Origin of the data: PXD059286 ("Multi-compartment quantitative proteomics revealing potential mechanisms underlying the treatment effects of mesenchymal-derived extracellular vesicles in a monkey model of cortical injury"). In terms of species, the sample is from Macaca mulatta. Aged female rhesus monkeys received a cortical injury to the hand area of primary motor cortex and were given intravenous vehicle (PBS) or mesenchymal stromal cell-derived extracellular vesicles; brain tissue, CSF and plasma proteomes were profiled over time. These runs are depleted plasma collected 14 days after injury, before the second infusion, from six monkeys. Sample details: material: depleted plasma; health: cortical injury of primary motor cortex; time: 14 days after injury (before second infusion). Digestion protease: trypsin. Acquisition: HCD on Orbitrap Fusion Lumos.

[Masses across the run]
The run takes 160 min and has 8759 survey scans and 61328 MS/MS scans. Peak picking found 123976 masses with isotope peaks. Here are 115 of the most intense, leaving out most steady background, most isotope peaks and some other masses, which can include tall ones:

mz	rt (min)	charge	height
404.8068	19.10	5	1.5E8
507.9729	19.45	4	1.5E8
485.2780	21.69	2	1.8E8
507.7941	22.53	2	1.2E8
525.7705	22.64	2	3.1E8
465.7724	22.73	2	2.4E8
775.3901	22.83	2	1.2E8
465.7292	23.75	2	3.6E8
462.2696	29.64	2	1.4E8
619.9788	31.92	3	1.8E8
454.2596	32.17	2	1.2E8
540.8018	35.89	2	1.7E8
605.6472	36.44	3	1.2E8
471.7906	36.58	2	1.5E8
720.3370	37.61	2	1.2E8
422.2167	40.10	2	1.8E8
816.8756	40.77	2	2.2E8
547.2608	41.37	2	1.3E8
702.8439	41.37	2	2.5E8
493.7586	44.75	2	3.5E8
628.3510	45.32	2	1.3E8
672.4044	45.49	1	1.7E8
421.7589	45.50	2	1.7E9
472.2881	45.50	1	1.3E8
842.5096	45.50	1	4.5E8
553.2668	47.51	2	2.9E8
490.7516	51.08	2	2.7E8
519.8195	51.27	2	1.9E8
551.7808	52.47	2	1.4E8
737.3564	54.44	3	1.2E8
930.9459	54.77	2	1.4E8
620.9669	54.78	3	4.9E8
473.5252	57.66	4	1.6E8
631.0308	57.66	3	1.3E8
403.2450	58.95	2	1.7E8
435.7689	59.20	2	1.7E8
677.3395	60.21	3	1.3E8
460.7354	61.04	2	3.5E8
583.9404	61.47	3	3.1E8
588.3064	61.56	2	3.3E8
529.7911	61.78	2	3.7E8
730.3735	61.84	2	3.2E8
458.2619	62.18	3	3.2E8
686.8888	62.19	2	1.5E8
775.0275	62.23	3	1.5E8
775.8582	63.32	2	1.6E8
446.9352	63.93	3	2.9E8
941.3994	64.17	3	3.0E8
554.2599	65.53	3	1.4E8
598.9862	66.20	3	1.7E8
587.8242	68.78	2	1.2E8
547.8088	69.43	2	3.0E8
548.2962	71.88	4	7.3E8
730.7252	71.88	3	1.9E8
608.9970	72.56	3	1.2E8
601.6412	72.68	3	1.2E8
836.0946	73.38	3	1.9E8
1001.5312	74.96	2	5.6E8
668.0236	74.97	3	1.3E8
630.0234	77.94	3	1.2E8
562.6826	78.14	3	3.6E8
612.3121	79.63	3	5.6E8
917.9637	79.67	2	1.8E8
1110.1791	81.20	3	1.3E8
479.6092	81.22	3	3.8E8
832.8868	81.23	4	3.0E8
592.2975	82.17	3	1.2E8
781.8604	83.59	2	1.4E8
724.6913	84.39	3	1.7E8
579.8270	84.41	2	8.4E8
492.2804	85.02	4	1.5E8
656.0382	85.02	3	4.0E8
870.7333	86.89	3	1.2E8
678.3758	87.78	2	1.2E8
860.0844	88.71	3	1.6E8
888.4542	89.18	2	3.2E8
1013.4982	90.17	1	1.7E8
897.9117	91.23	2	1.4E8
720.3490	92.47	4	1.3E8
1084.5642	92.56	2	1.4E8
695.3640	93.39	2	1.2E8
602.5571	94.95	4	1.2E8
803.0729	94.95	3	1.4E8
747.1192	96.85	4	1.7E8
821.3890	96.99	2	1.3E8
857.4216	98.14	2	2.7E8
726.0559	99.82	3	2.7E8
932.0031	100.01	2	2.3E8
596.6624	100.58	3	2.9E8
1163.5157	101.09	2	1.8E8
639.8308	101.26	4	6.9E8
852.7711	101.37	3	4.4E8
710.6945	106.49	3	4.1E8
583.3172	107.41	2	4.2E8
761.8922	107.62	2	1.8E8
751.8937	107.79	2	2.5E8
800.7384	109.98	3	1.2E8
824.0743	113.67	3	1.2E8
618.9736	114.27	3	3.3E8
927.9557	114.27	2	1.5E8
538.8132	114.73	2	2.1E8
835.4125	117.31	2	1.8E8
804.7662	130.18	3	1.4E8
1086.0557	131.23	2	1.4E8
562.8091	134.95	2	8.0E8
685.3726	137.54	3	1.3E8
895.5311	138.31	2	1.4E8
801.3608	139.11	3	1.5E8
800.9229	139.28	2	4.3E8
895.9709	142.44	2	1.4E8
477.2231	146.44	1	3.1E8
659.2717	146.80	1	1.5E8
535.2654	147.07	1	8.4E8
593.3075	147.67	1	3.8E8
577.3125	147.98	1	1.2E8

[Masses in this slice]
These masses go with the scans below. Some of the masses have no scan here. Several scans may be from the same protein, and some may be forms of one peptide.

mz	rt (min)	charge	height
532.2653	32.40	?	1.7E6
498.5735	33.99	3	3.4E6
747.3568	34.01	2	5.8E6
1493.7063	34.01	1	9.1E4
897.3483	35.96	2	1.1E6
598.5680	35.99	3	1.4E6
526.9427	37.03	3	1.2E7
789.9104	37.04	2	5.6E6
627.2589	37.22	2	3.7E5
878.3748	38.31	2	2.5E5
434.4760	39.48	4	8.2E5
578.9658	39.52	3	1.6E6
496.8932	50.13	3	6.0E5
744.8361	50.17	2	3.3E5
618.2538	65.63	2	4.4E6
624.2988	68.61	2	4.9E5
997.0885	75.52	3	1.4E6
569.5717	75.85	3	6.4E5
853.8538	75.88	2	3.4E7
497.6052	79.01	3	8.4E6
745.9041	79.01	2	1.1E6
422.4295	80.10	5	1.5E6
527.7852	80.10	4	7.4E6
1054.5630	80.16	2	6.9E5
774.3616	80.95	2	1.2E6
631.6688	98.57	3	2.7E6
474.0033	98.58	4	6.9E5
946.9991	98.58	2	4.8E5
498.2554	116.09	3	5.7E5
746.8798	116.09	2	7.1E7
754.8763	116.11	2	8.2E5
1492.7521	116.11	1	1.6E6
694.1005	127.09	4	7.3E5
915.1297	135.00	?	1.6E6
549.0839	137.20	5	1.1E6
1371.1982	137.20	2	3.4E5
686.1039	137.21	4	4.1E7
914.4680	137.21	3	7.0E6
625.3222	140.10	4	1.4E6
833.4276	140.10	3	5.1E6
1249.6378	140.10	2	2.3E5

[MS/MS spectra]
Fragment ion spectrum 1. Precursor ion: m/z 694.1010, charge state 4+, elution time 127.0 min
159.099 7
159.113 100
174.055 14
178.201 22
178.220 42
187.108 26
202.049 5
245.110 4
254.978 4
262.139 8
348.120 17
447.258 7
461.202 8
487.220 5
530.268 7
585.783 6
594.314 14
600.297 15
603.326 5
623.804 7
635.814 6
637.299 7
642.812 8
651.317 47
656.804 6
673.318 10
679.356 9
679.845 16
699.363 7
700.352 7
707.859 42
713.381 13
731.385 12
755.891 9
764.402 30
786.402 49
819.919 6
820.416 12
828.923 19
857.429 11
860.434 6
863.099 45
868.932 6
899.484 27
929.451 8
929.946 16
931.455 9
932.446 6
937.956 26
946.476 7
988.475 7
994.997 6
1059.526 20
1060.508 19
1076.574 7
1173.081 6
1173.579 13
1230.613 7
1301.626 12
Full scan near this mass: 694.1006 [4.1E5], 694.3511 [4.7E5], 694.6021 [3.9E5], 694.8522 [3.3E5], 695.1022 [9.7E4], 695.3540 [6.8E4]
Matched peaks: 262.139 = y2+ | 447.258 = y4+ | 731.385 = y6+ | 860.434 = y7+ | 1059.526 = y9+ | 530.268 = y9++ | 1301.626 = y11+ | 651.317 = y11++ | 707.859 = y12++ | 764.402 = y13++ | 828.923 = y14++ | 937.956 = y15++ | 1173.081 = y19++ | 863.099 = y22+++ | 187.108 = b2+ | 673.318 = b7+ | 786.402 = b8+ | 899.484 = b9+ | 623.804 = b11++ | 245.110 = y2-NH3+ | 713.381 = y6-H2O+ | 585.783 = y10-NH3++ | 755.891 = y13-NH3++ | 819.919 = y14-H2O++ | 820.416 = y14-NH3++ | 929.451 = y15-NH3++ | 159.113 = a2+ | 348.120 = int W(diox)E | 461.202 = int IW(diox)E | 929.946 = y15-NH3++ 13C | 1173.579 = y19++ 13C
Suggested sequence: SVGGKEDLIW(diox)ELLNQAQEHFGKDK 0.90

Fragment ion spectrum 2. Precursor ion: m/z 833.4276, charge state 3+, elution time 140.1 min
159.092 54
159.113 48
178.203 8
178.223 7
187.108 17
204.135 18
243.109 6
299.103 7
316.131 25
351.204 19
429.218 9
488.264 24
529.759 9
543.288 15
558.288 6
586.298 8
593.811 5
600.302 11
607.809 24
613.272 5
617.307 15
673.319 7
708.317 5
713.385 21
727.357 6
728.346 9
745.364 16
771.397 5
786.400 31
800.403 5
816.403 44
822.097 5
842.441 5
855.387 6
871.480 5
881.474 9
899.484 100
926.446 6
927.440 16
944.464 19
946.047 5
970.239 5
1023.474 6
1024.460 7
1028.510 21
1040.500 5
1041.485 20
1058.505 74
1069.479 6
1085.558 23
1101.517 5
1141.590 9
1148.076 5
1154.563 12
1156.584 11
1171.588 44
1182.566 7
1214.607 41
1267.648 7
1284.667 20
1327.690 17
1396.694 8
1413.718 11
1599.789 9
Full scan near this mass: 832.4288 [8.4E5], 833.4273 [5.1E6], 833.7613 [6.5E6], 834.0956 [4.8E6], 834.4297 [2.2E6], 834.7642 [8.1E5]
Relative to scan 1, this peptide measures about 275.11 Da lighter. Shared peaks include scan 1's b2+, b7+, b8+ and b9+. Shifted by that mass, divided by the ion's charge: scan 1's y15++ to 800.403 (y13++ here), y22+++ to 771.397 (y20+++ here).
Matched peaks: 204.135 = y2+ | 351.204 = y3+ | 488.264 = y4+ | 617.307 = y5+ | 745.364 = y6+ | 816.403 = y7+ | 944.464 = y8+ | 1058.505 = y9+ | 529.759 = y9++ | 1171.588 = y10+ | 586.298 = y10++ | 1284.667 = y11+ | 1413.718 = y12+ | 1599.789 = y13+ | 800.403 = y13++ | 1156.584 = y20++ | 771.397 = y20+++ | 187.108 = b2+ | 558.288 = b6+ | 673.319 = b7+ | 786.400 = b8+ | 899.484 = b9+ | 1085.558 = b10+ | 543.288 = b10++ | 1214.607 = b11+ | 607.809 = b11++ | 1327.690 = b12+ | 1148.076 = b20++ | 727.357 = y6-H2O+ | 728.346 = y6-NH3+ | 926.446 = y8-H2O+ | 927.440 = y8-NH3+ | 1040.500 = y9-H2O+ | 1041.485 = y9-NH3+ | 1154.563 = y10-NH3+ | 1267.648 = y11-NH3+ | 1396.694 = y12-NH3+ | 881.474 = b9-H2O+ | 159.113 = a2+ | 243.109 = int NQ | 316.131 = int WE | 159.092 = W immonium
Suggested sequence: SVGGKEDLIWELLNQAQEHFGK 0.99

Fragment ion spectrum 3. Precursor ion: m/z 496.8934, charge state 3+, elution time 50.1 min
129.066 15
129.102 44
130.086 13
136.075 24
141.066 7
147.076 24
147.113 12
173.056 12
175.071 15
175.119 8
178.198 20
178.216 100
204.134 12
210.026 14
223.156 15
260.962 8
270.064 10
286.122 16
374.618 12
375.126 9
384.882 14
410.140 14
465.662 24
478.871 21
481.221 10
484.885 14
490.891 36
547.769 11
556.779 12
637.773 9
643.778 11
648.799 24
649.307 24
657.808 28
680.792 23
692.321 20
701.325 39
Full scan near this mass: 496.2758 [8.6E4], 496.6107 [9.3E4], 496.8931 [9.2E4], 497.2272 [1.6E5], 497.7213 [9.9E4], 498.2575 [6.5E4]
Matched peaks: 147.113 = y1+ | 204.134 = y2+ | 223.156 = y4++ | 556.779 = y9++ | 657.808 = y11++ | 701.325 = y12++ | 175.071 = b2+ | 129.102 = y1-H2O+ | 130.086 = y1-NH3+ | 547.769 = y9-H2O++ | 648.799 = y11-H2O++ | 692.321 = y12-H2O++ | 147.076 = a2+ | 490.891 = precursor-H2O+++
Suggested sequence: SSSDLTWDNLKGK + a calcium ion in place of two protons (+37.947 Da) (site open) 0.90

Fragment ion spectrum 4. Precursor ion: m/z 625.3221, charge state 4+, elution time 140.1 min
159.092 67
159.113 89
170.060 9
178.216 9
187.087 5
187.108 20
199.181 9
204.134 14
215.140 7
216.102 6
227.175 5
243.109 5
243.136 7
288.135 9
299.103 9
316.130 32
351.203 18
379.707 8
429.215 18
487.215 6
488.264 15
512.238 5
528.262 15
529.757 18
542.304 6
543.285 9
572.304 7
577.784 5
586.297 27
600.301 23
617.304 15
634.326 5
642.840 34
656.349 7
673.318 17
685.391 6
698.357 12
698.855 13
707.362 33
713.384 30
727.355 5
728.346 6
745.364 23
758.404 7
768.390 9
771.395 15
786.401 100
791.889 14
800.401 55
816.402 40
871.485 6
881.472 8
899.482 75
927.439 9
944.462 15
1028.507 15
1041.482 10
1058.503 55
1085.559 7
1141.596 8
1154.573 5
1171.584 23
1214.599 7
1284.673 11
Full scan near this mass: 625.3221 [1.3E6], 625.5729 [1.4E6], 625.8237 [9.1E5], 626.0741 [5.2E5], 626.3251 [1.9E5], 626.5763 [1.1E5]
The same neutral mass as scan 2, at another charge and at about the same time. Shared peaks include scan 2's y8+, y9+, y9++, y10+, y10++, y11+, y13++ and y20+++.
Matched peaks: 204.134 = y2+ | 351.203 = y3+ | 488.264 = y4+ | 617.304 = y5+ | 745.364 = y6+ | 816.402 = y7+ | 944.462 = y8+ | 1058.503 = y9+ | 529.757 = y9++ | 1171.584 = y10+ | 586.297 = y10++ | 1284.673 = y11+ | 642.840 = y11++ | 707.362 = y12++ | 800.401 = y13++ | 771.395 = y20+++ | 187.108 = b2+ | 673.318 = b7+ | 786.401 = b8+ | 899.482 = b9+ | 1085.559 = b10+ | 543.285 = b10++ | 1214.599 = b11+ | 727.355 = y6-H2O+ | 927.439 = y8-NH3+ | 1041.482 = y9-NH3+ | 577.784 = y10-NH3++ | 634.326 = y11-NH3++ | 698.357 = y12-H2O++ | 791.889 = y13-NH3++ | 768.390 = b8-H2O+ | 881.472 = b9-H2O+ | 159.113 = a2+ | 758.404 = a8+ | 871.485 = a9+ | 199.181 = int LI-CO | 215.140 = int EL-CO | 227.175 = int LI | 243.109 = int NQ | 243.136 = int EL | 288.135 = int WE-CO | 316.130 = int WE | 429.215 = int IWE | 159.092 = W immonium | 698.855 = y12-H2O++ 13C
Suggested sequence: SVGGKEDLIWELLNQAQEHFGK 0.99

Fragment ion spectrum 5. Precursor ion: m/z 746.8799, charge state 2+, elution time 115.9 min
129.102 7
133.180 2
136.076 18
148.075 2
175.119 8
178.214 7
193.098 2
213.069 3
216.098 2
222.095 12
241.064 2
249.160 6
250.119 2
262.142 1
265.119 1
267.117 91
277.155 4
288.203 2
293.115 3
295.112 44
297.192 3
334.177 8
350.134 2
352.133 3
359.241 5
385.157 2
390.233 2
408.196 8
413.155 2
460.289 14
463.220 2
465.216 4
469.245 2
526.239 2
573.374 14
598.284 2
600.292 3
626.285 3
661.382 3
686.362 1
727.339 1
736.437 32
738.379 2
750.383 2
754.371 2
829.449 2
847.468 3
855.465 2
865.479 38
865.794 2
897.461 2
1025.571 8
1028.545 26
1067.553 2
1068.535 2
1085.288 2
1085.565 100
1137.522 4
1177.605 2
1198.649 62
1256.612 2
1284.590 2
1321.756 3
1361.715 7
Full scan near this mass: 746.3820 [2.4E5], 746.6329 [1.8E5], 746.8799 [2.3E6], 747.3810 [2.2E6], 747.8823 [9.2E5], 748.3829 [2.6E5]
Matched peaks: 175.119 = y1+ | 288.203 = y2+ | 359.241 = y3+ | 460.289 = y4+ | 573.374 = y5+ | 736.437 = y6+ | 865.479 = y7+ | 1028.545 = y8+ | 1085.565 = y9+ | 1198.649 = y10+ | 1361.715 = y11+ | 295.112 = b2+ | 408.196 = b3+ | 465.216 = b4+ | 847.468 = y7-H2O+ | 1067.553 = y9-H2O+ | 1068.535 = y9-NH3+ | 267.117 = a2+ | 249.160 = int YL-CO | 265.119 = int YE-CO | 277.155 = int YL | 293.115 = int YE | 334.177 = int YLG | 350.134 = int GYE | 463.220 = int LGYE | 136.076 = Y immonium
Suggested sequence: MYLGYEYITAIR 0.99

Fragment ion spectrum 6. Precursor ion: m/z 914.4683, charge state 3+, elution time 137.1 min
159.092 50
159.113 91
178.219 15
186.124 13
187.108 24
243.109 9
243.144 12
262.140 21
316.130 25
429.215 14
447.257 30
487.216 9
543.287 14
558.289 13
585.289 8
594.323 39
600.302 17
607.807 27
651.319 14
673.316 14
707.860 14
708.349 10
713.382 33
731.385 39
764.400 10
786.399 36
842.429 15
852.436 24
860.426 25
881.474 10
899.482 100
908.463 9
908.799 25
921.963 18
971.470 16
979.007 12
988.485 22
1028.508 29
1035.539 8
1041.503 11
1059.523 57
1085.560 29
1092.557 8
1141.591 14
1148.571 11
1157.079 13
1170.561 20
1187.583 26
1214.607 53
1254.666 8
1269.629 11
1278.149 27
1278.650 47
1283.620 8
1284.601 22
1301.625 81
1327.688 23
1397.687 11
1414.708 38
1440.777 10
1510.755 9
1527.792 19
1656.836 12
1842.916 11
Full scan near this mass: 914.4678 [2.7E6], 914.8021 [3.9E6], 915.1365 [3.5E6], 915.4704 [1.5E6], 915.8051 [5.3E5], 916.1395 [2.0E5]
Against scan 1, this peptide measures about 31.99 Da lighter. Shared peaks include that scan's y4+, y6+, y7+, y9+, y11+, y11++, y12++ and y13++. Shifted by that mass, divided by the ion's charge: scan 1's b11++ to 607.807, y15++ to 921.963, y19++ to 1157.079, y22+++ to 852.436.
Matched peaks: 262.140 = y2+ | 447.257 = y4+ | 594.323 = y5+ | 731.385 = y6+ | 860.426 = y7+ | 988.485 = y8+ | 1059.523 = y9+ | 1187.583 = y10+ | 1301.625 = y11+ | 651.319 = y11++ | 1414.708 = y12+ | 707.860 = y12++ | 1527.792 = y13+ | 764.400 = y13++ | 1656.836 = y14+ | 1842.916 = y15+ | 921.963 = y15++ | 1092.557 = y18++ | 1157.079 = y19++ | 1278.149 = y22++ | 852.436 = y22+++ | 187.108 = b2+ | 558.289 = b6+ | 673.316 = b7+ | 786.399 = b8+ | 899.482 = b9+ | 1085.560 = b10+ | 543.287 = b10++ | 1214.607 = b11+ | 607.807 = b11++ | 1327.688 = b12+ | 1440.777 = b13+ | 1041.503 = y9-H2O+ | 1170.561 = y10-NH3+ | 585.289 = y10-H2O++ | 1283.620 = y11-H2O+ | 1284.601 = y11-NH3+ | 1397.687 = y12-NH3+ | 1510.755 = y13-NH3+ | 1148.571 = y19-NH3++ | 1269.629 = y22-NH3++ | 881.474 = b9-H2O+ | 159.113 = a2+ | 908.463 = precursor-H2O+++ | 908.799 = precursor-NH3+++ | 186.124 = int GK | 243.109 = int NQ | 243.144 = int GGK | 316.130 = int WE | 429.215 = int IWE | 159.092 = W immonium | 1278.650 = y22++ 13C
Suggested sequence: SVGGKEDLIWELLNQAQEHFGKDK 0.99

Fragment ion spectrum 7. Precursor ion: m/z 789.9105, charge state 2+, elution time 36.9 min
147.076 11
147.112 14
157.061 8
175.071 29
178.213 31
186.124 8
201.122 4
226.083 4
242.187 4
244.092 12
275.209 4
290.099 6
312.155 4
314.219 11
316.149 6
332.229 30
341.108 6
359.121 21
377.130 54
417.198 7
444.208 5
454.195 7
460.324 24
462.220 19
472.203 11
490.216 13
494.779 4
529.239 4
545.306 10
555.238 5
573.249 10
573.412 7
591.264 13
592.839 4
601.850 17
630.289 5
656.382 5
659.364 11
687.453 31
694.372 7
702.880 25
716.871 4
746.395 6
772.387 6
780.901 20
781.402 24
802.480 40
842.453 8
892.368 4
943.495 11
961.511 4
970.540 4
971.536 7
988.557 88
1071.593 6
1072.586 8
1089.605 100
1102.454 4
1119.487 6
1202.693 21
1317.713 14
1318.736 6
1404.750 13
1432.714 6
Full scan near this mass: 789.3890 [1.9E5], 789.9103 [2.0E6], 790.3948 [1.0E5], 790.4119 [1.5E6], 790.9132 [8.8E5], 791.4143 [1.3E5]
Against scan 3, this peptide measures about 90.15 Da heavier. The peaks in common include scan 3's b2+ and y1+. Shifted by that mass, divided by the ion's charge: that scan's y9++ to 601.850 (y10++ here), y11++ to 702.880 (y12++ here), y12++ to 746.395 (y13++ here).
Matched peaks: 147.112 = y1+ | 275.209 = y2+ | 332.229 = y3+ | 460.324 = y4+ | 573.412 = y5+ | 687.453 = y6+ | 802.480 = y7+ | 988.557 = y8+ | 494.779 = y8++ | 1089.605 = y9+ | 545.306 = y9++ | 1202.693 = y10+ | 601.850 = y10++ | 1317.713 = y11+ | 659.364 = y11++ | 1404.750 = y12+ | 702.880 = y12++ | 746.395 = y13++ | 175.071 = b2+ | 377.130 = b4+ | 490.216 = b5+ | 591.264 = b6+ | 892.368 = b8+ | 1119.487 = b10+ | 1432.714 = b13+ | 314.219 = y3-H2O+ | 970.540 = y8-H2O+ | 971.536 = y8-NH3+ | 1071.593 = y9-H2O+ | 1072.586 = y9-NH3+ | 592.839 = y10-H2O++ | 694.372 = y12-NH3++ | 157.061 = b2-H2O+ | 244.092 = b3-H2O+ | 359.121 = b4-H2O+ | 472.203 = b5-H2O+ | 573.249 = b6-H2O+ | 147.076 = a2+ | 462.220 = a5+ | 780.901 = precursor-H2O++ | 781.402 = precursor-NH3++ | 186.124 = int KG | 242.187 = int LK | 290.099 = int SSD | 316.149 = int SDL | 417.198 = int SDLT | 529.239 = int WDNL
Suggested sequence: SSSDLTWDNLKGKK 0.99

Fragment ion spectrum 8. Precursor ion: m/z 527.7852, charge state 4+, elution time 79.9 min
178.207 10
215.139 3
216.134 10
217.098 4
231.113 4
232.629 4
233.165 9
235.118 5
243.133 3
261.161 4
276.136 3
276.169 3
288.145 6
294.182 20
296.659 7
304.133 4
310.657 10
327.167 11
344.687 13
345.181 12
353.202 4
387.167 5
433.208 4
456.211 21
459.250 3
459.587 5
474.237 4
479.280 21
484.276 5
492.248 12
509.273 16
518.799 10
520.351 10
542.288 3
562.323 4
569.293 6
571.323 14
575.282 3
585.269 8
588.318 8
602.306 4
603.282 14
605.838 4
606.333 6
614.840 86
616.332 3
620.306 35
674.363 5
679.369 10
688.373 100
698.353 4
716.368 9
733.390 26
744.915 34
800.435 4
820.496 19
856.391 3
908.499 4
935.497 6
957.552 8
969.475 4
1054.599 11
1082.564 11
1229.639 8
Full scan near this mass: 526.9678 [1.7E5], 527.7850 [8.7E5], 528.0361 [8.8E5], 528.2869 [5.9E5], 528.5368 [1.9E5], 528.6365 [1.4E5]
Matched peaks: 294.182 = y2+ | 520.351 = y4+ | 820.496 = y7+ | 957.552 = y8+ | 479.280 = y8++ | 1054.599 = y9+ | 571.323 = y10++ | 614.840 = y11++ | 688.373 = y12++ | 459.250 = y12+++ | 744.915 = y13++ | 674.363 = y17+++ | 216.134 = b2+ | 345.181 = b3+ | 492.248 = b4+ | 620.306 = b5+ | 310.657 = b5++ | 733.390 = b6+ | 276.169 = y2-H2O+ | 518.799 = y9-H2O++ | 562.323 = y10-H2O++ | 605.838 = y11-H2O++ | 679.369 = y12-H2O++ | 800.435 = y14-NH3++ | 327.167 = b3-H2O+ | 474.237 = b4-H2O+ | 603.282 = b5-NH3+ | 716.368 = b6-NH3+ | 233.165 = int LF-CO | 235.118 = int PH | 261.161 = int LF | 276.136 = int FQ | 459.587 = y12+++ 13C
Suggested sequence: SKEFQLFSSPHGKDLLFK 0.99

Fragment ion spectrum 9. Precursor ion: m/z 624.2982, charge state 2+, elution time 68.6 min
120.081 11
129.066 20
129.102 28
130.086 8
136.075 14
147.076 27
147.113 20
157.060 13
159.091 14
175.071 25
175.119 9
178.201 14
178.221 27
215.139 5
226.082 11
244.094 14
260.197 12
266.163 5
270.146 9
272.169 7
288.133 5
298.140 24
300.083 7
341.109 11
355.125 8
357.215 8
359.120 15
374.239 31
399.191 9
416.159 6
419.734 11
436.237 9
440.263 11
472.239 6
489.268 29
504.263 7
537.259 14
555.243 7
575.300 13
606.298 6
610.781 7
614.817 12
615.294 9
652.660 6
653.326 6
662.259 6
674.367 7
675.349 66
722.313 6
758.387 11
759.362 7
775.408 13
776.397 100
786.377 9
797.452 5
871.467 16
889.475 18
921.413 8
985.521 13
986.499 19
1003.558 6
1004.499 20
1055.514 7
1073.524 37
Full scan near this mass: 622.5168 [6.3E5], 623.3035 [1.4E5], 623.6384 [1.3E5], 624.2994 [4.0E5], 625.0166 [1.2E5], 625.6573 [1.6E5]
Relative to scan 7, the neutral mass is about 331.22 Da lighter. Shared peaks include that scan's b2+ and y1+. Shifted by that mass, divided by the ion's charge: that scan's y12+ to 1073.524 (y9+ here), y12++ to 537.259 (y9++ here).
Matched peaks: 147.113 = y1+ | 260.197 = y2+ | 374.239 = y3+ | 489.268 = y4+ | 675.349 = y5+ | 776.397 = y6+ | 889.475 = y7+ | 1004.499 = y8+ | 1073.524 = y9+ | 537.259 = y9++ | 175.071 = b2+ | 244.094 = b3+ | 359.120 = b4+ | 129.102 = y1-H2O+ | 130.086 = y1-NH3+ | 357.215 = y3-NH3+ | 472.239 = y4-NH3+ | 758.387 = y6-H2O+ | 759.362 = y6-NH3+ | 871.467 = y7-H2O+ | 436.237 = y7-H2O++ | 986.499 = y8-H2O+ | 1055.514 = y9-H2O+ | 157.060 = b2-H2O+ | 226.082 = b3-H2O+ | 341.109 = b4-H2O+ | 555.243 = b6-H2O+ | 147.076 = a2+ | 615.294 = precursor-H2O++ | 215.139 = int LT | 288.133 = int TW | 298.140 = int S(-h2o)DL | 416.159 = int WDN | 159.091 = W immonium
Suggested sequence: SSS(-h2o)DLTWDNLK 0.70 / SSSD(-h2o)LTWDNLK 0.20
Same sequence; the site is what is uncertain.

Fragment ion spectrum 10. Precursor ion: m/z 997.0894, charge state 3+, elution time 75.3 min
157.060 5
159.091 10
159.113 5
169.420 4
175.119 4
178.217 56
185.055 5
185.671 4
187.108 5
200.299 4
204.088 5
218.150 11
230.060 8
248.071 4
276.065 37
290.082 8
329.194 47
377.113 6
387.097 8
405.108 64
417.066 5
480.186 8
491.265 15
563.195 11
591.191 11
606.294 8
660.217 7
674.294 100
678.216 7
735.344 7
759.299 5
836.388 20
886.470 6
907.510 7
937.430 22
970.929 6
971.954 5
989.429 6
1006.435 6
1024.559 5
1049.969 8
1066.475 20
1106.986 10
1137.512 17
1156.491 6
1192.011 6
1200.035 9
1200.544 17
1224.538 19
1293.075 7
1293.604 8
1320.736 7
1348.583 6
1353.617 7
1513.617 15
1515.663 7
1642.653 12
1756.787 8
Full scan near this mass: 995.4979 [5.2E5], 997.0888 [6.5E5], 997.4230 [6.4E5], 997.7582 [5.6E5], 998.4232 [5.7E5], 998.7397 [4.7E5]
Matched peaks: 218.150 = y2+ | 491.265 = y4+ | 606.294 = y5+ | 735.344 = y6+ | 836.388 = y7+ | 937.430 = y8+ | 1066.475 = y9+ | 1137.512 = y10+ | 1224.538 = y11+ | 1513.617 = y13+ | 1642.653 = y14+ | 970.929 = y17++ | 1006.435 = y18++ | 1049.969 = y19++ | 1106.986 = y20++ | 1200.035 = y22++ | 1293.075 = y23++ | 276.065 = b2+ | 405.108 = b3+ | 591.191 = b4+ | 678.216 = b5+ | 674.294 = b12++ | 1348.583 = y24-H2O++ | 387.097 = b3-H2O+ | 660.217 = b5-H2O+ | 248.071 = a2+ | 377.113 = a3+ | 563.195 = a4+ | 159.113 = int SV-CO | 187.108 = int SV | 290.082 = int EC(cam) | 159.091 = W immonium | 1200.544 = y22++ 13C
Suggested sequence: C(cam)DEWSVNSAGKIEC(cam)ESAETTEDC(cam)IAK 0.99

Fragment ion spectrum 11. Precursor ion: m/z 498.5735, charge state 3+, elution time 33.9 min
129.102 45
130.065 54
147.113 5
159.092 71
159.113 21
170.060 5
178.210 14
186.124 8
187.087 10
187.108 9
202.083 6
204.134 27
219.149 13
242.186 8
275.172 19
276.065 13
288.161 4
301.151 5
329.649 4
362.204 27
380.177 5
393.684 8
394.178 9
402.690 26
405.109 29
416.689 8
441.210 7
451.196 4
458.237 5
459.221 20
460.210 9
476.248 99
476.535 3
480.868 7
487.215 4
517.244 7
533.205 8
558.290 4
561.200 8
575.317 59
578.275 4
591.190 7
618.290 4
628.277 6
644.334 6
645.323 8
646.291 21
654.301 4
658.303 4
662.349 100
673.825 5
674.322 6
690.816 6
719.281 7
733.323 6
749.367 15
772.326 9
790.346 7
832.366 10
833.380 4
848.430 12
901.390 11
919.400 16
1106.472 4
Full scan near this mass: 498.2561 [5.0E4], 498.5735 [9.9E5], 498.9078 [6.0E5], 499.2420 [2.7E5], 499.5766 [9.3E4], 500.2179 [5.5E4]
Matched peaks: 147.113 = y1+ | 204.134 = y2+ | 275.172 = y3+ | 362.204 = y4+ | 476.248 = y5+ | 575.317 = y6+ | 288.161 = y6++ | 662.349 = y7+ | 848.430 = y8+ | 690.816 = y12++ | 242.186 = b2+ | 517.244 = b4+ | 646.291 = b5+ | 832.366 = b6+ | 416.689 = b6++ | 919.400 = b7+ | 460.210 = b7++ | 129.102 = y1-H2O+ | 186.124 = y2-H2O+ | 187.108 = y2-NH3+ | 458.237 = y5-H2O+ | 459.221 = y5-NH3+ | 558.290 = y6-NH3+ | 644.334 = y7-H2O+ | 645.323 = y7-NH3+ | 628.277 = b5-H2O+ | 901.390 = b7-H2O+ | 451.196 = b7-H2O++ | 618.290 = a5+ | 202.083 = int NS | 276.065 = int C(cam)D | 301.151 = int SVN | 405.109 = int C(cam)DE | 533.205 = int KC(cam)DE | 591.190 = int C(cam)DEW | 159.092 = W immonium
Suggested sequence: LKC(cam)DEWSVNSAGK 0.99

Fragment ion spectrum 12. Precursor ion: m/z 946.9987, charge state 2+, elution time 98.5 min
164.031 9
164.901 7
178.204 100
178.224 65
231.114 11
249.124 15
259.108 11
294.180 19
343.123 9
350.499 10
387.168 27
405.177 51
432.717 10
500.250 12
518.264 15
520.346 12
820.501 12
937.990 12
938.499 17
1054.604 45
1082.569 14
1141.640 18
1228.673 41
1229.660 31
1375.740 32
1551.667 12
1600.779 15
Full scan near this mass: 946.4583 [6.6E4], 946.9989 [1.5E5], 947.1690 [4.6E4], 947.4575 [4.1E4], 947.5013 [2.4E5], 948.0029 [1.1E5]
Compared with scan 8, the neutral mass is about 215.13 Da lighter. Shared peaks include that scan's y2+, y4+, y7+ and y9+. Moved by the same mass: scan 8's b5+ to 405.177 (b3+ here), b6+ to 518.264 (b4+ here).
Matched peaks: 294.180 = y2+ | 520.346 = y4+ | 820.501 = y7+ | 1054.604 = y9+ | 1141.640 = y10+ | 1228.673 = y11+ | 1375.740 = y12+ | 405.177 = b3+ | 518.264 = b4+ | 259.108 = b2-H2O+ | 387.168 = b3-H2O+ | 500.250 = b4-H2O+ | 249.124 = a2+ | 937.990 = precursor-H2O++ | 938.499 = precursor-NH3++
Suggested sequence: EFQLFSSPHGKDLLFK 0.99

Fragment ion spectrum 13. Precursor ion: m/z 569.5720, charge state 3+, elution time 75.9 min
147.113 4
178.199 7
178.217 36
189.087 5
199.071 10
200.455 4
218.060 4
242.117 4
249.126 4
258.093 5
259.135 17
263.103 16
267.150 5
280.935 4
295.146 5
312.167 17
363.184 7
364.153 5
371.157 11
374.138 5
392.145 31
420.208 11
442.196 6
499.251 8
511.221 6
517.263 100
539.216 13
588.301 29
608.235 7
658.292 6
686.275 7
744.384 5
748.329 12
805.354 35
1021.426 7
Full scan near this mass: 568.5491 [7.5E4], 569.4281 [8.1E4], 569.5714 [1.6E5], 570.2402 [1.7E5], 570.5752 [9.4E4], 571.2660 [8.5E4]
Matched peaks: 147.113 = y1+ | 363.184 = y3+ | 420.208 = y4+ | 517.263 = y5+ | 259.135 = y5++ | 588.301 = y6+ | 748.329 = y7+ | 805.354 = y8+ | 1021.426 = y10+ | 511.221 = y10++ | 658.292 = y12++ | 263.103 = b2+ | 392.145 = b3+ | 539.216 = b4+ | 686.275 = b5+ | 499.251 = y5-H2O+ | 374.138 = b3-H2O+ | 364.153 = a3+ | 218.060 = int GC(cam) | 267.150 = int FF-CO | 295.146 = int FF | 371.157 = int PGSE
Suggested sequence: FDEFFSEGC(cam)APGSEK 0.99

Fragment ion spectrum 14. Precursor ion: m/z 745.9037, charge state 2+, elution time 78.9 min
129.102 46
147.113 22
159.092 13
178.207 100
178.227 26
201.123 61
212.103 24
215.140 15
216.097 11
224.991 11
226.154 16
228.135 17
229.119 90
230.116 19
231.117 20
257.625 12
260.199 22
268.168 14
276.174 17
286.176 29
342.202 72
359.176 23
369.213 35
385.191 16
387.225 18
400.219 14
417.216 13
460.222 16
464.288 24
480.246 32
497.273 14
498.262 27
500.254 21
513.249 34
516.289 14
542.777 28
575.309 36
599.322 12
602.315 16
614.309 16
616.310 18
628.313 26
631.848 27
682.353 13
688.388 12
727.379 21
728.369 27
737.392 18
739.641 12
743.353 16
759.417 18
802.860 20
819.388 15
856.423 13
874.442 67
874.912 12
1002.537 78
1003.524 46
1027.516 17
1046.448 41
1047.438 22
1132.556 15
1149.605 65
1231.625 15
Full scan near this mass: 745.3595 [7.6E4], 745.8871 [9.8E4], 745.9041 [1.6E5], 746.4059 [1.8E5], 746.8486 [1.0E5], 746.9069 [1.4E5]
Matched peaks: 147.113 = y1+ | 260.199 = y2+ | 464.288 = y4+ | 759.417 = y7+ | 874.442 = y8+ | 1002.537 = y9+ | 1149.605 = y10+ | 575.309 = y10++ | 631.848 = y11++ | 688.388 = y12++ | 229.119 = b2+ | 342.202 = b3+ | 1027.516 = b9+ | 542.777 = b10++ | 1231.625 = b11+ | 616.310 = b11++ | 129.102 = y1-H2O+ | 856.423 = y8-H2O+ | 201.123 = a2+ | 737.392 = precursor-NH3++ | 276.174 = int FK
Suggested sequence: DLLFKDSAHGFLK 0.99

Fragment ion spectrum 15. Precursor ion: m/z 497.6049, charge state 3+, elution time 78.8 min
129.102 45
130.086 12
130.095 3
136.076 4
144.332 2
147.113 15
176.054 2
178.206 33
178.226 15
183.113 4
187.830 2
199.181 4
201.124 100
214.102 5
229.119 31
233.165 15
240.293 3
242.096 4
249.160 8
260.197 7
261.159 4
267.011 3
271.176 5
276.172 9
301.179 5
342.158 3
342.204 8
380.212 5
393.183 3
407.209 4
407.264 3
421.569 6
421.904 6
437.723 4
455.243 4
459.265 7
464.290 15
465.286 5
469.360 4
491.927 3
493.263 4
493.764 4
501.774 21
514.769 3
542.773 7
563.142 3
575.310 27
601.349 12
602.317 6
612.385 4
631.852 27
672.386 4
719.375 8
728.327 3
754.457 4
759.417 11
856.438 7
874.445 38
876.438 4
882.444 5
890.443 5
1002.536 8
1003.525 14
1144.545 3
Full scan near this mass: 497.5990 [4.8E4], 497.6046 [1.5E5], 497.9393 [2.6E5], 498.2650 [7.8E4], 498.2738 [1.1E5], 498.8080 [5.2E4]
Same neutral mass as scan 14, in a different charge state and at about the same time. Recurring here: scan 14's y1+, y2+, y4+, y7+, y8+, y9+, y10++ and y11++.
Matched peaks: 147.113 = y1+ | 260.197 = y2+ | 407.264 = y3+ | 464.290 = y4+ | 601.349 = y5+ | 301.179 = y5++ | 672.386 = y6+ | 759.417 = y7+ | 380.212 = y7++ | 874.445 = y8+ | 437.723 = y8++ | 1002.536 = y9+ | 501.774 = y9++ | 575.310 = y10++ | 631.852 = y11++ | 421.569 = y11+++ | 459.265 = y12+++ | 229.119 = b2+ | 342.204 = b3+ | 542.773 = b10++ | 129.102 = y1-H2O+ | 130.086 = y1-NH3+ | 856.438 = y8-H2O+ | 493.263 = y9-NH3++ | 201.124 = a2+ | 491.927 = precursor-NH3+++ | 233.165 = int LF-CO | 261.159 = int LF | 276.172 = int FK | 342.158 = int HGF | 455.243 = int HGFL | 421.904 = y11+++ 13C | 493.764 = y9-NH3++ 13C
Suggested sequence: DLLFKDSAHGFLK 0.99

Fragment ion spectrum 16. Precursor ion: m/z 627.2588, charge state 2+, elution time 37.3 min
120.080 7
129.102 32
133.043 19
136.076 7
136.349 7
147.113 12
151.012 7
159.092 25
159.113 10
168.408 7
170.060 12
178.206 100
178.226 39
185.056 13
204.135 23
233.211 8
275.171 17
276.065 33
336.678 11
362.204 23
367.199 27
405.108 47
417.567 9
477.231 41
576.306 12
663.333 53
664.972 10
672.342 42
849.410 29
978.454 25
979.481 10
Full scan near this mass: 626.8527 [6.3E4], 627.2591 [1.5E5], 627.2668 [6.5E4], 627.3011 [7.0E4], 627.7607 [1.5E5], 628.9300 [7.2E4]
Against scan 11, the neutral mass is about 240.20 Da lighter. Shared peaks include that scan's y1+, y2+, y3+ and y4+.
Matched peaks: 147.113 = y1+ | 204.135 = y2+ | 275.171 = y3+ | 362.204 = y4+ | 477.231 = y5+ | 663.333 = y7+ | 849.410 = y8+ | 978.454 = y9+ | 276.065 = b2+ | 405.108 = b3+ | 129.102 = y1-H2O+ | 133.043 = a1+ | 159.092 = W immonium
Suggested sequence: C(cam)DEWSVN(deam)SAGK 0.99

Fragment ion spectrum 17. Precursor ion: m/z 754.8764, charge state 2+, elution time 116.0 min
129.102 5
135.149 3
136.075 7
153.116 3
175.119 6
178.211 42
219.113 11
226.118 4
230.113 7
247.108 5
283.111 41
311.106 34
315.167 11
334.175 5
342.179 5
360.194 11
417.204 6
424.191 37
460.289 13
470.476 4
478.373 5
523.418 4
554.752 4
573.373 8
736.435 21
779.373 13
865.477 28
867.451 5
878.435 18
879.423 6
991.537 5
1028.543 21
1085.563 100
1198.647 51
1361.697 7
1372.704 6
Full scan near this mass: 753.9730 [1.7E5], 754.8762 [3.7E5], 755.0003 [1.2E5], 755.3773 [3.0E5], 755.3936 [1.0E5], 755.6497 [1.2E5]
Against scan 5, this peptide measures about 15.99 Da heavier. Recurring here: scan 5's y1+, y4+, y5+, y6+, y7+, y8+, y9+ and y10+. Shifted by that mass: scan 5's b2+ to 311.106, b3+ to 424.191.
Matched peaks: 175.119 = y1+ | 460.289 = y4+ | 573.373 = y5+ | 736.435 = y6+ | 865.477 = y7+ | 1028.543 = y8+ | 1085.563 = y9+ | 1198.647 = y10+ | 311.106 = b2+ | 424.191 = b3+ | 247.108 = b2-CH4SO+ | 360.194 = b3-CH4SO+ | 283.111 = a2+ | 334.175 = int YLG | 136.075 = Y immonium
Suggested sequence: M(ox)YLGYEYITAIR 0.99

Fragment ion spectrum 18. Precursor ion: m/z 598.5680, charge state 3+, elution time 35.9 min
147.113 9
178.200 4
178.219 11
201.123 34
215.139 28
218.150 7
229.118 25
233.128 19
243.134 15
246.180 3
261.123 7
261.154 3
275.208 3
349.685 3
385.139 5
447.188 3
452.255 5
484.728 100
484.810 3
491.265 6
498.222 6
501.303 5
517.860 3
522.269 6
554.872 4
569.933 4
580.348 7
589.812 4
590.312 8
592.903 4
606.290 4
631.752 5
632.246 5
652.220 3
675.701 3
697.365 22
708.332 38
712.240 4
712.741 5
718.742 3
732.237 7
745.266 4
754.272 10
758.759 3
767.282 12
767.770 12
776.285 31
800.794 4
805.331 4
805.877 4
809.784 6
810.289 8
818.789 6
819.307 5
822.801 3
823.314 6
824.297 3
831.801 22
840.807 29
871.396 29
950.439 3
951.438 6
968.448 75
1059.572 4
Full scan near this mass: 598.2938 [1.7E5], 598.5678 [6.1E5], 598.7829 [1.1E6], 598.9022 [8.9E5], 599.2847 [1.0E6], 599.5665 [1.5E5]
Against scan 10, this peptide measures about 1195.56 Da lighter. The peaks in common include scan 10's y2+, y4+ and y5+.
Matched peaks: 147.113 = y1+ | 218.150 = y2+ | 491.265 = y4+ | 606.290 = y5+ | 631.752 = y11++ | 776.285 = y13++ | 517.860 = y13+++ | 840.807 = y14++ | 243.134 = b2+ | 201.123 = y2-NH3+ | 767.282 = y13-H2O++ | 767.770 = y13-NH3++ | 831.801 = y14-H2O++ | 215.139 = a2+
Suggested sequence: IEC(cam)ESAETTEDC(cam)IAK with a calcium ion in place of two protons (+37.947 Da); the site is not settled 0.90

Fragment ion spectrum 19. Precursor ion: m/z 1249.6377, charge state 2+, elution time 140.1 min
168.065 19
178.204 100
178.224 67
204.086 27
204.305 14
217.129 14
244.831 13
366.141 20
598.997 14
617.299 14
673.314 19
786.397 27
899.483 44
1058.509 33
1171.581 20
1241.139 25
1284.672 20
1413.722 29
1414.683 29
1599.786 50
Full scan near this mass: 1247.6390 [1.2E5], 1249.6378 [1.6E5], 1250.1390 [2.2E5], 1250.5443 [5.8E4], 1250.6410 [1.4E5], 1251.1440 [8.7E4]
The same neutral mass as scan 2, at another charge and at about the same time. Shared peaks include that scan's b8+, b9+, y5+, y9+, y10+, y11+, y12+ and y13+.
Matched peaks: 617.299 = y5+ | 1058.509 = y9+ | 1171.581 = y10+ | 1284.672 = y11+ | 1413.722 = y12+ | 1599.786 = y13+ | 673.314 = b7+ | 786.397 = b8+ | 899.483 = b9+ | 1241.139 = precursor-NH3++
Suggested sequence: SVGGKEDLIWELLNQAQEHFGK 0.90

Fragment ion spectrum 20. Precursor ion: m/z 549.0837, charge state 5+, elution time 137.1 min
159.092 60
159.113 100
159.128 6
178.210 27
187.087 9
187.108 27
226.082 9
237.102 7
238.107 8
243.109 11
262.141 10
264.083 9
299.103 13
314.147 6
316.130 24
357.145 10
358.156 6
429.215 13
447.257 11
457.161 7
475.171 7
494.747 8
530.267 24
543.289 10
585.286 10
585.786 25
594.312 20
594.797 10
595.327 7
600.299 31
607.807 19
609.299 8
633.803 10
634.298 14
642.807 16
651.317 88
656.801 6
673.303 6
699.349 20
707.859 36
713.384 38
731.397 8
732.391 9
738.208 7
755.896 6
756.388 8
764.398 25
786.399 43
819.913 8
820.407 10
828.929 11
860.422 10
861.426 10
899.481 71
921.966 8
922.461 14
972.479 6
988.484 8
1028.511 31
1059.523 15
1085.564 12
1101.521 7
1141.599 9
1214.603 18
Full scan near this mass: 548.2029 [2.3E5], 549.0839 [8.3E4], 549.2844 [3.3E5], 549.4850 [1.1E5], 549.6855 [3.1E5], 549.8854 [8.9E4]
Same neutral mass as scan 6, in a different charge state and at about the same time. Shared peaks include scan 6's y6+, y7+, y8+, y9+, y11++, y12++, y13++ and y15++.
Matched peaks: 262.141 = y2+ | 447.257 = y4+ | 731.397 = y6+ | 860.422 = y7+ | 988.484 = y8+ | 494.747 = y8++ | 1059.523 = y9+ | 530.267 = y9++ | 651.317 = y11++ | 707.859 = y12++ | 764.398 = y13++ | 828.929 = y14++ | 921.966 = y15++ | 187.108 = b2+ | 786.399 = b8+ | 899.481 = b9+ | 1085.564 = b10+ | 543.289 = b10++ | 1214.603 = b11+ | 607.807 = b11++ | 713.384 = y6-H2O+ | 585.286 = y10-H2O++ | 585.786 = y10-NH3++ | 642.807 = y11-NH3++ | 699.349 = y12-NH3++ | 755.896 = y13-NH3++ | 819.913 = y14-H2O++ | 820.407 = y14-NH3++ | 159.113 = a2+ | 243.109 = int NQ | 314.147 = int NQA | 316.130 = int WE | 429.215 = int IWE | 159.092 = W immonium | 861.426 = y7+ 13C | 922.461 = y15++ 13C
Suggested sequence: SVGGKEDLIWELLNQAQEHFGKDK 0.99

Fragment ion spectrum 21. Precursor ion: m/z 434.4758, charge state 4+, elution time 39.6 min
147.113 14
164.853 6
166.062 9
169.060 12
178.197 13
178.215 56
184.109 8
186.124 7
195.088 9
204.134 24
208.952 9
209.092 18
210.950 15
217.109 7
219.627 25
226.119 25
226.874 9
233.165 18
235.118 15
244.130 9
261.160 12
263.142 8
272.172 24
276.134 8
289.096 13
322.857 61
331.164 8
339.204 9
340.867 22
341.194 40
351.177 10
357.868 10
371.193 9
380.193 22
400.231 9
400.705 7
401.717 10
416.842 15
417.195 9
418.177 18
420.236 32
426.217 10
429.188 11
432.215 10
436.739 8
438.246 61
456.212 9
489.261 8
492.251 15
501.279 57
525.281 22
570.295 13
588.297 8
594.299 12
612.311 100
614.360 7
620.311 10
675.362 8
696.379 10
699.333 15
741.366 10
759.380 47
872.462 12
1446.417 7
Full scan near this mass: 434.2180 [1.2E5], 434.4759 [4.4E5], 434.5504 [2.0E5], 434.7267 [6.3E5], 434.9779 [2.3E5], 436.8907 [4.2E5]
Matched peaks: 147.113 = y1+ | 204.134 = y2+ | 341.194 = y3+ | 438.246 = y4+ | 219.627 = y4++ | 525.281 = y5+ | 263.142 = y5++ | 612.311 = y6+ | 759.380 = y7+ | 380.193 = y7++ | 872.462 = y8+ | 436.739 = y8++ | 426.217 = y11+++ | 244.130 = b2+ | 331.164 = b3+ | 588.297 = b5+ | 432.215 = b7++ | 186.124 = y2-H2O+ | 420.236 = y4-H2O+ | 594.299 = y6-H2O+ | 741.366 = y7-H2O+ | 492.251 = y9-NH3++ | 226.119 = b2-H2O+ | 195.088 = int HG | 233.165 = int LF-CO | 235.118 = int PH | 261.160 = int LF | 276.134 = int FQ
Suggested sequence: DKSKEFQLFSSPHGK 0.99

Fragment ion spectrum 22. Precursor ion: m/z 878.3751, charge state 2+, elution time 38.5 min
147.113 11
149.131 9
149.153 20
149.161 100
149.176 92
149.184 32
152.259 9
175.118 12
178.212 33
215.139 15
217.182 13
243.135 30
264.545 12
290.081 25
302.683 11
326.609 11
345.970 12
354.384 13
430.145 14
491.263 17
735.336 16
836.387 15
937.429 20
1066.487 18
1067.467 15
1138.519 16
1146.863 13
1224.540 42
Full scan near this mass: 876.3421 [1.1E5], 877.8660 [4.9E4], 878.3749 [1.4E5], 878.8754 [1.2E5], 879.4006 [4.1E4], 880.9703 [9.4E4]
Against scan 18, this peptide measures about 37.95 Da lighter. The peaks in common include scan 18's b2+, y1+ and y4+.
Matched peaks: 147.113 = y1+ | 491.263 = y4+ | 735.336 = y6+ | 836.387 = y7+ | 937.429 = y8+ | 1066.487 = y9+ | 1224.540 = y11+ | 243.135 = b2+ | 215.139 = a2+
Suggested sequence: IEC(cam)ESAETTEDC(cam)IAK 0.99

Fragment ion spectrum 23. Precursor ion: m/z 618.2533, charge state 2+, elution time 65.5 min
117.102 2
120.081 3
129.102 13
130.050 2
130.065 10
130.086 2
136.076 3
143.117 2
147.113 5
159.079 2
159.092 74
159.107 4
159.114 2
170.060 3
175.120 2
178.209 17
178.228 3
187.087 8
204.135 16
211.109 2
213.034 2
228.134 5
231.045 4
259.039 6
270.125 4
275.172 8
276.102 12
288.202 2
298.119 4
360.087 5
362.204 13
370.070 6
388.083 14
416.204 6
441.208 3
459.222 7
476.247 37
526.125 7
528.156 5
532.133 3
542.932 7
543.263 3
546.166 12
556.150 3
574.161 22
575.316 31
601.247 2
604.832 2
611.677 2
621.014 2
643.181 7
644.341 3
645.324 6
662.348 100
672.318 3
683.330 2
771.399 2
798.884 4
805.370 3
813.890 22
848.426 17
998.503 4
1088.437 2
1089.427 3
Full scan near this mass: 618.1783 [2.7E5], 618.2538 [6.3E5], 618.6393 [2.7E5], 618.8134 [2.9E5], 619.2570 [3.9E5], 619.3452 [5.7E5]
Compared with scan 16, the neutral mass is about 18.01 Da lighter. Shared peaks include that scan's y1+, y2+, y3+ and y4+.
Matched peaks: 147.113 = y1+ | 204.135 = y2+ | 275.172 = y3+ | 362.204 = y4+ | 476.247 = y5+ | 575.316 = y6+ | 662.348 = y7+ | 848.426 = y8+ | 259.039 = b2+ | 388.083 = b3+ | 574.161 = b4+ | 129.102 = y1-H2O+ | 130.086 = y1-NH3+ | 459.222 = y5-NH3+ | 644.341 = y7-H2O+ | 645.324 = y7-NH3+ | 416.204 = y8-NH3++ | 370.070 = b3-H2O+ | 556.150 = b4-H2O+ | 643.181 = b5-H2O+ | 231.045 = a2+ | 360.087 = a3+ | 546.166 = a4+ | 159.092 = W immonium
Suggested sequence: C(pyrocam)DEWSVNSAGK 0.75 / something unlisted 0.25

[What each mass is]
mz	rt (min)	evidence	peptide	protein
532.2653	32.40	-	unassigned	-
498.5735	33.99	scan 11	LKC(cam)DEWSVNSAGK	Serotransferrin (A0A5K1UJL3)
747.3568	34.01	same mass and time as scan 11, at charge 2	LKC(cam)DEWSVNSAGK	Serotransferrin (A0A5K1UJL3)
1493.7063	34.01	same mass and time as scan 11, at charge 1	LKC(cam)DEWSVNSAGK	Serotransferrin (A0A5K1UJL3)
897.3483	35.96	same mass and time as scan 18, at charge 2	IEC(cam)ESAETTEDC(cam)IAK and a calcium ion in place of two protons (+37.947 Da), position not fixed by the fragments	Serotransferrin (A0A5K1UJL3)
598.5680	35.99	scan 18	IEC(cam)ESAETTEDC(cam)IAK, carrying a calcium ion in place of two protons (+37.947 Da) at an undetermined site	Serotransferrin (A0A5K1UJL3)
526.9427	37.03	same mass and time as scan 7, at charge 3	SSSDLTWDNLKGKK	Serotransferrin (A0A5K1UJL3)
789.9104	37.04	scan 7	SSSDLTWDNLKGKK	Serotransferrin (A0A5K1UJL3)
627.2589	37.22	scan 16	C(cam)DEWSVN(deam)SAGK	Serotransferrin (A0A5K1UJL3)
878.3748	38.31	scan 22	IEC(cam)ESAETTEDC(cam)IAK	Serotransferrin (A0A5K1UJL3)
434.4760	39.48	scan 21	DKSKEFQLFSSPHGK	Serotransferrin (A0A5K1UJL3)
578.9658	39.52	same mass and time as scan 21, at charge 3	DKSKEFQLFSSPHGK	Serotransferrin (A0A5K1UJL3)
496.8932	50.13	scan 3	SSSDLTWDNLKGK with a calcium ion in place of two protons (+37.947 Da) (unlocalised)	Serotransferrin (A0A5K1UJL3)
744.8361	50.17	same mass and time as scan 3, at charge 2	SSSDLTWDNLKGK and a calcium ion in place of two protons (+37.947 Da), position not fixed by the fragments	Serotransferrin (A0A5K1UJL3)
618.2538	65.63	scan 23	C(pyrocam)DEWSVNSAGK (uncertain)	Serotransferrin (A0A5K1UJL3), if the peptide is right
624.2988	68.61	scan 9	SSS(-h2o)DLTWDNLK (site uncertain)	Serotransferrin (A0A5K1UJL3)
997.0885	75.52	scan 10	C(cam)DEWSVNSAGKIEC(cam)ESAETTEDC(cam)IAK	Serotransferrin (A0A5K1UJL3)
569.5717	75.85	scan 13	FDEFFSEGC(cam)APGSEK	Serotransferrin (A0A5K1UJL3)
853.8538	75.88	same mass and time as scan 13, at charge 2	FDEFFSEGC(cam)APGSEK	Serotransferrin (A0A5K1UJL3)
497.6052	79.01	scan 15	DLLFKDSAHGFLK	Serotransferrin (A0A5K1UJL3)
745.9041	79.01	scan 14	DLLFKDSAHGFLK	Serotransferrin (A0A5K1UJL3)
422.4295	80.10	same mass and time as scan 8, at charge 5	SKEFQLFSSPHGKDLLFK	Serotransferrin (A0A5K1UJL3)
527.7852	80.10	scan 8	SKEFQLFSSPHGKDLLFK	Serotransferrin (A0A5K1UJL3)
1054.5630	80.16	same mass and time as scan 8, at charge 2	SKEFQLFSSPHGKDLLFK	Serotransferrin (A0A5K1UJL3)
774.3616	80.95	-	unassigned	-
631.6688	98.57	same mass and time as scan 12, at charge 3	EFQLFSSPHGKDLLFK	Serotransferrin (A0A5K1UJL3)
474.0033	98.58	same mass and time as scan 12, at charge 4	EFQLFSSPHGKDLLFK	Serotransferrin (A0A5K1UJL3)
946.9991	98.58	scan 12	EFQLFSSPHGKDLLFK	Serotransferrin (A0A5K1UJL3)
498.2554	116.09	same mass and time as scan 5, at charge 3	MYLGYEYITAIR	Serotransferrin (A0A5K1UJL3)
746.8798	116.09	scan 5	MYLGYEYITAIR	Serotransferrin (A0A5K1UJL3)
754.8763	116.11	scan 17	M(ox)YLGYEYITAIR	Serotransferrin (A0A5K1UJL3)
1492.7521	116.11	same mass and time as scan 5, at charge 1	MYLGYEYITAIR	Serotransferrin (A0A5K1UJL3)
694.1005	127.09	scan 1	SVGGKEDLIW(diox)ELLNQAQEHFGKDK	Serotransferrin (A0A5K1UJL3)
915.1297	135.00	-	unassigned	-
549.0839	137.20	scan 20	SVGGKEDLIWELLNQAQEHFGKDK	Serotransferrin (A0A5K1UJL3)
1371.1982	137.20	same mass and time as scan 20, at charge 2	SVGGKEDLIWELLNQAQEHFGKDK	Serotransferrin (A0A5K1UJL3)
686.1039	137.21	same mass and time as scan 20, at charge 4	SVGGKEDLIWELLNQAQEHFGKDK	Serotransferrin (A0A5K1UJL3)
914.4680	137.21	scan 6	SVGGKEDLIWELLNQAQEHFGKDK	Serotransferrin (A0A5K1UJL3)
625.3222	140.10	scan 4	SVGGKEDLIWELLNQAQEHFGK	Serotransferrin (A0A5K1UJL3)
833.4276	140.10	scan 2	SVGGKEDLIWELLNQAQEHFGK	Serotransferrin (A0A5K1UJL3)
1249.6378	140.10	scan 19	SVGGKEDLIWELLNQAQEHFGK	Serotransferrin (A0A5K1UJL3)

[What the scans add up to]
- Scans 1, 2, 3, 4, 5, 6, 7, 8, 9, 10, 11, 12, 13, 14, 15, 16, 17, 18, 19, 20, 21 and 22: 15 peptides of Serotransferrin (TF, A0A5K1UJL3). These scans cover residues 274-323, 332-343, 372-399, 454-467 and 495-509 of its 698 residues. Scan 23 may belong here too.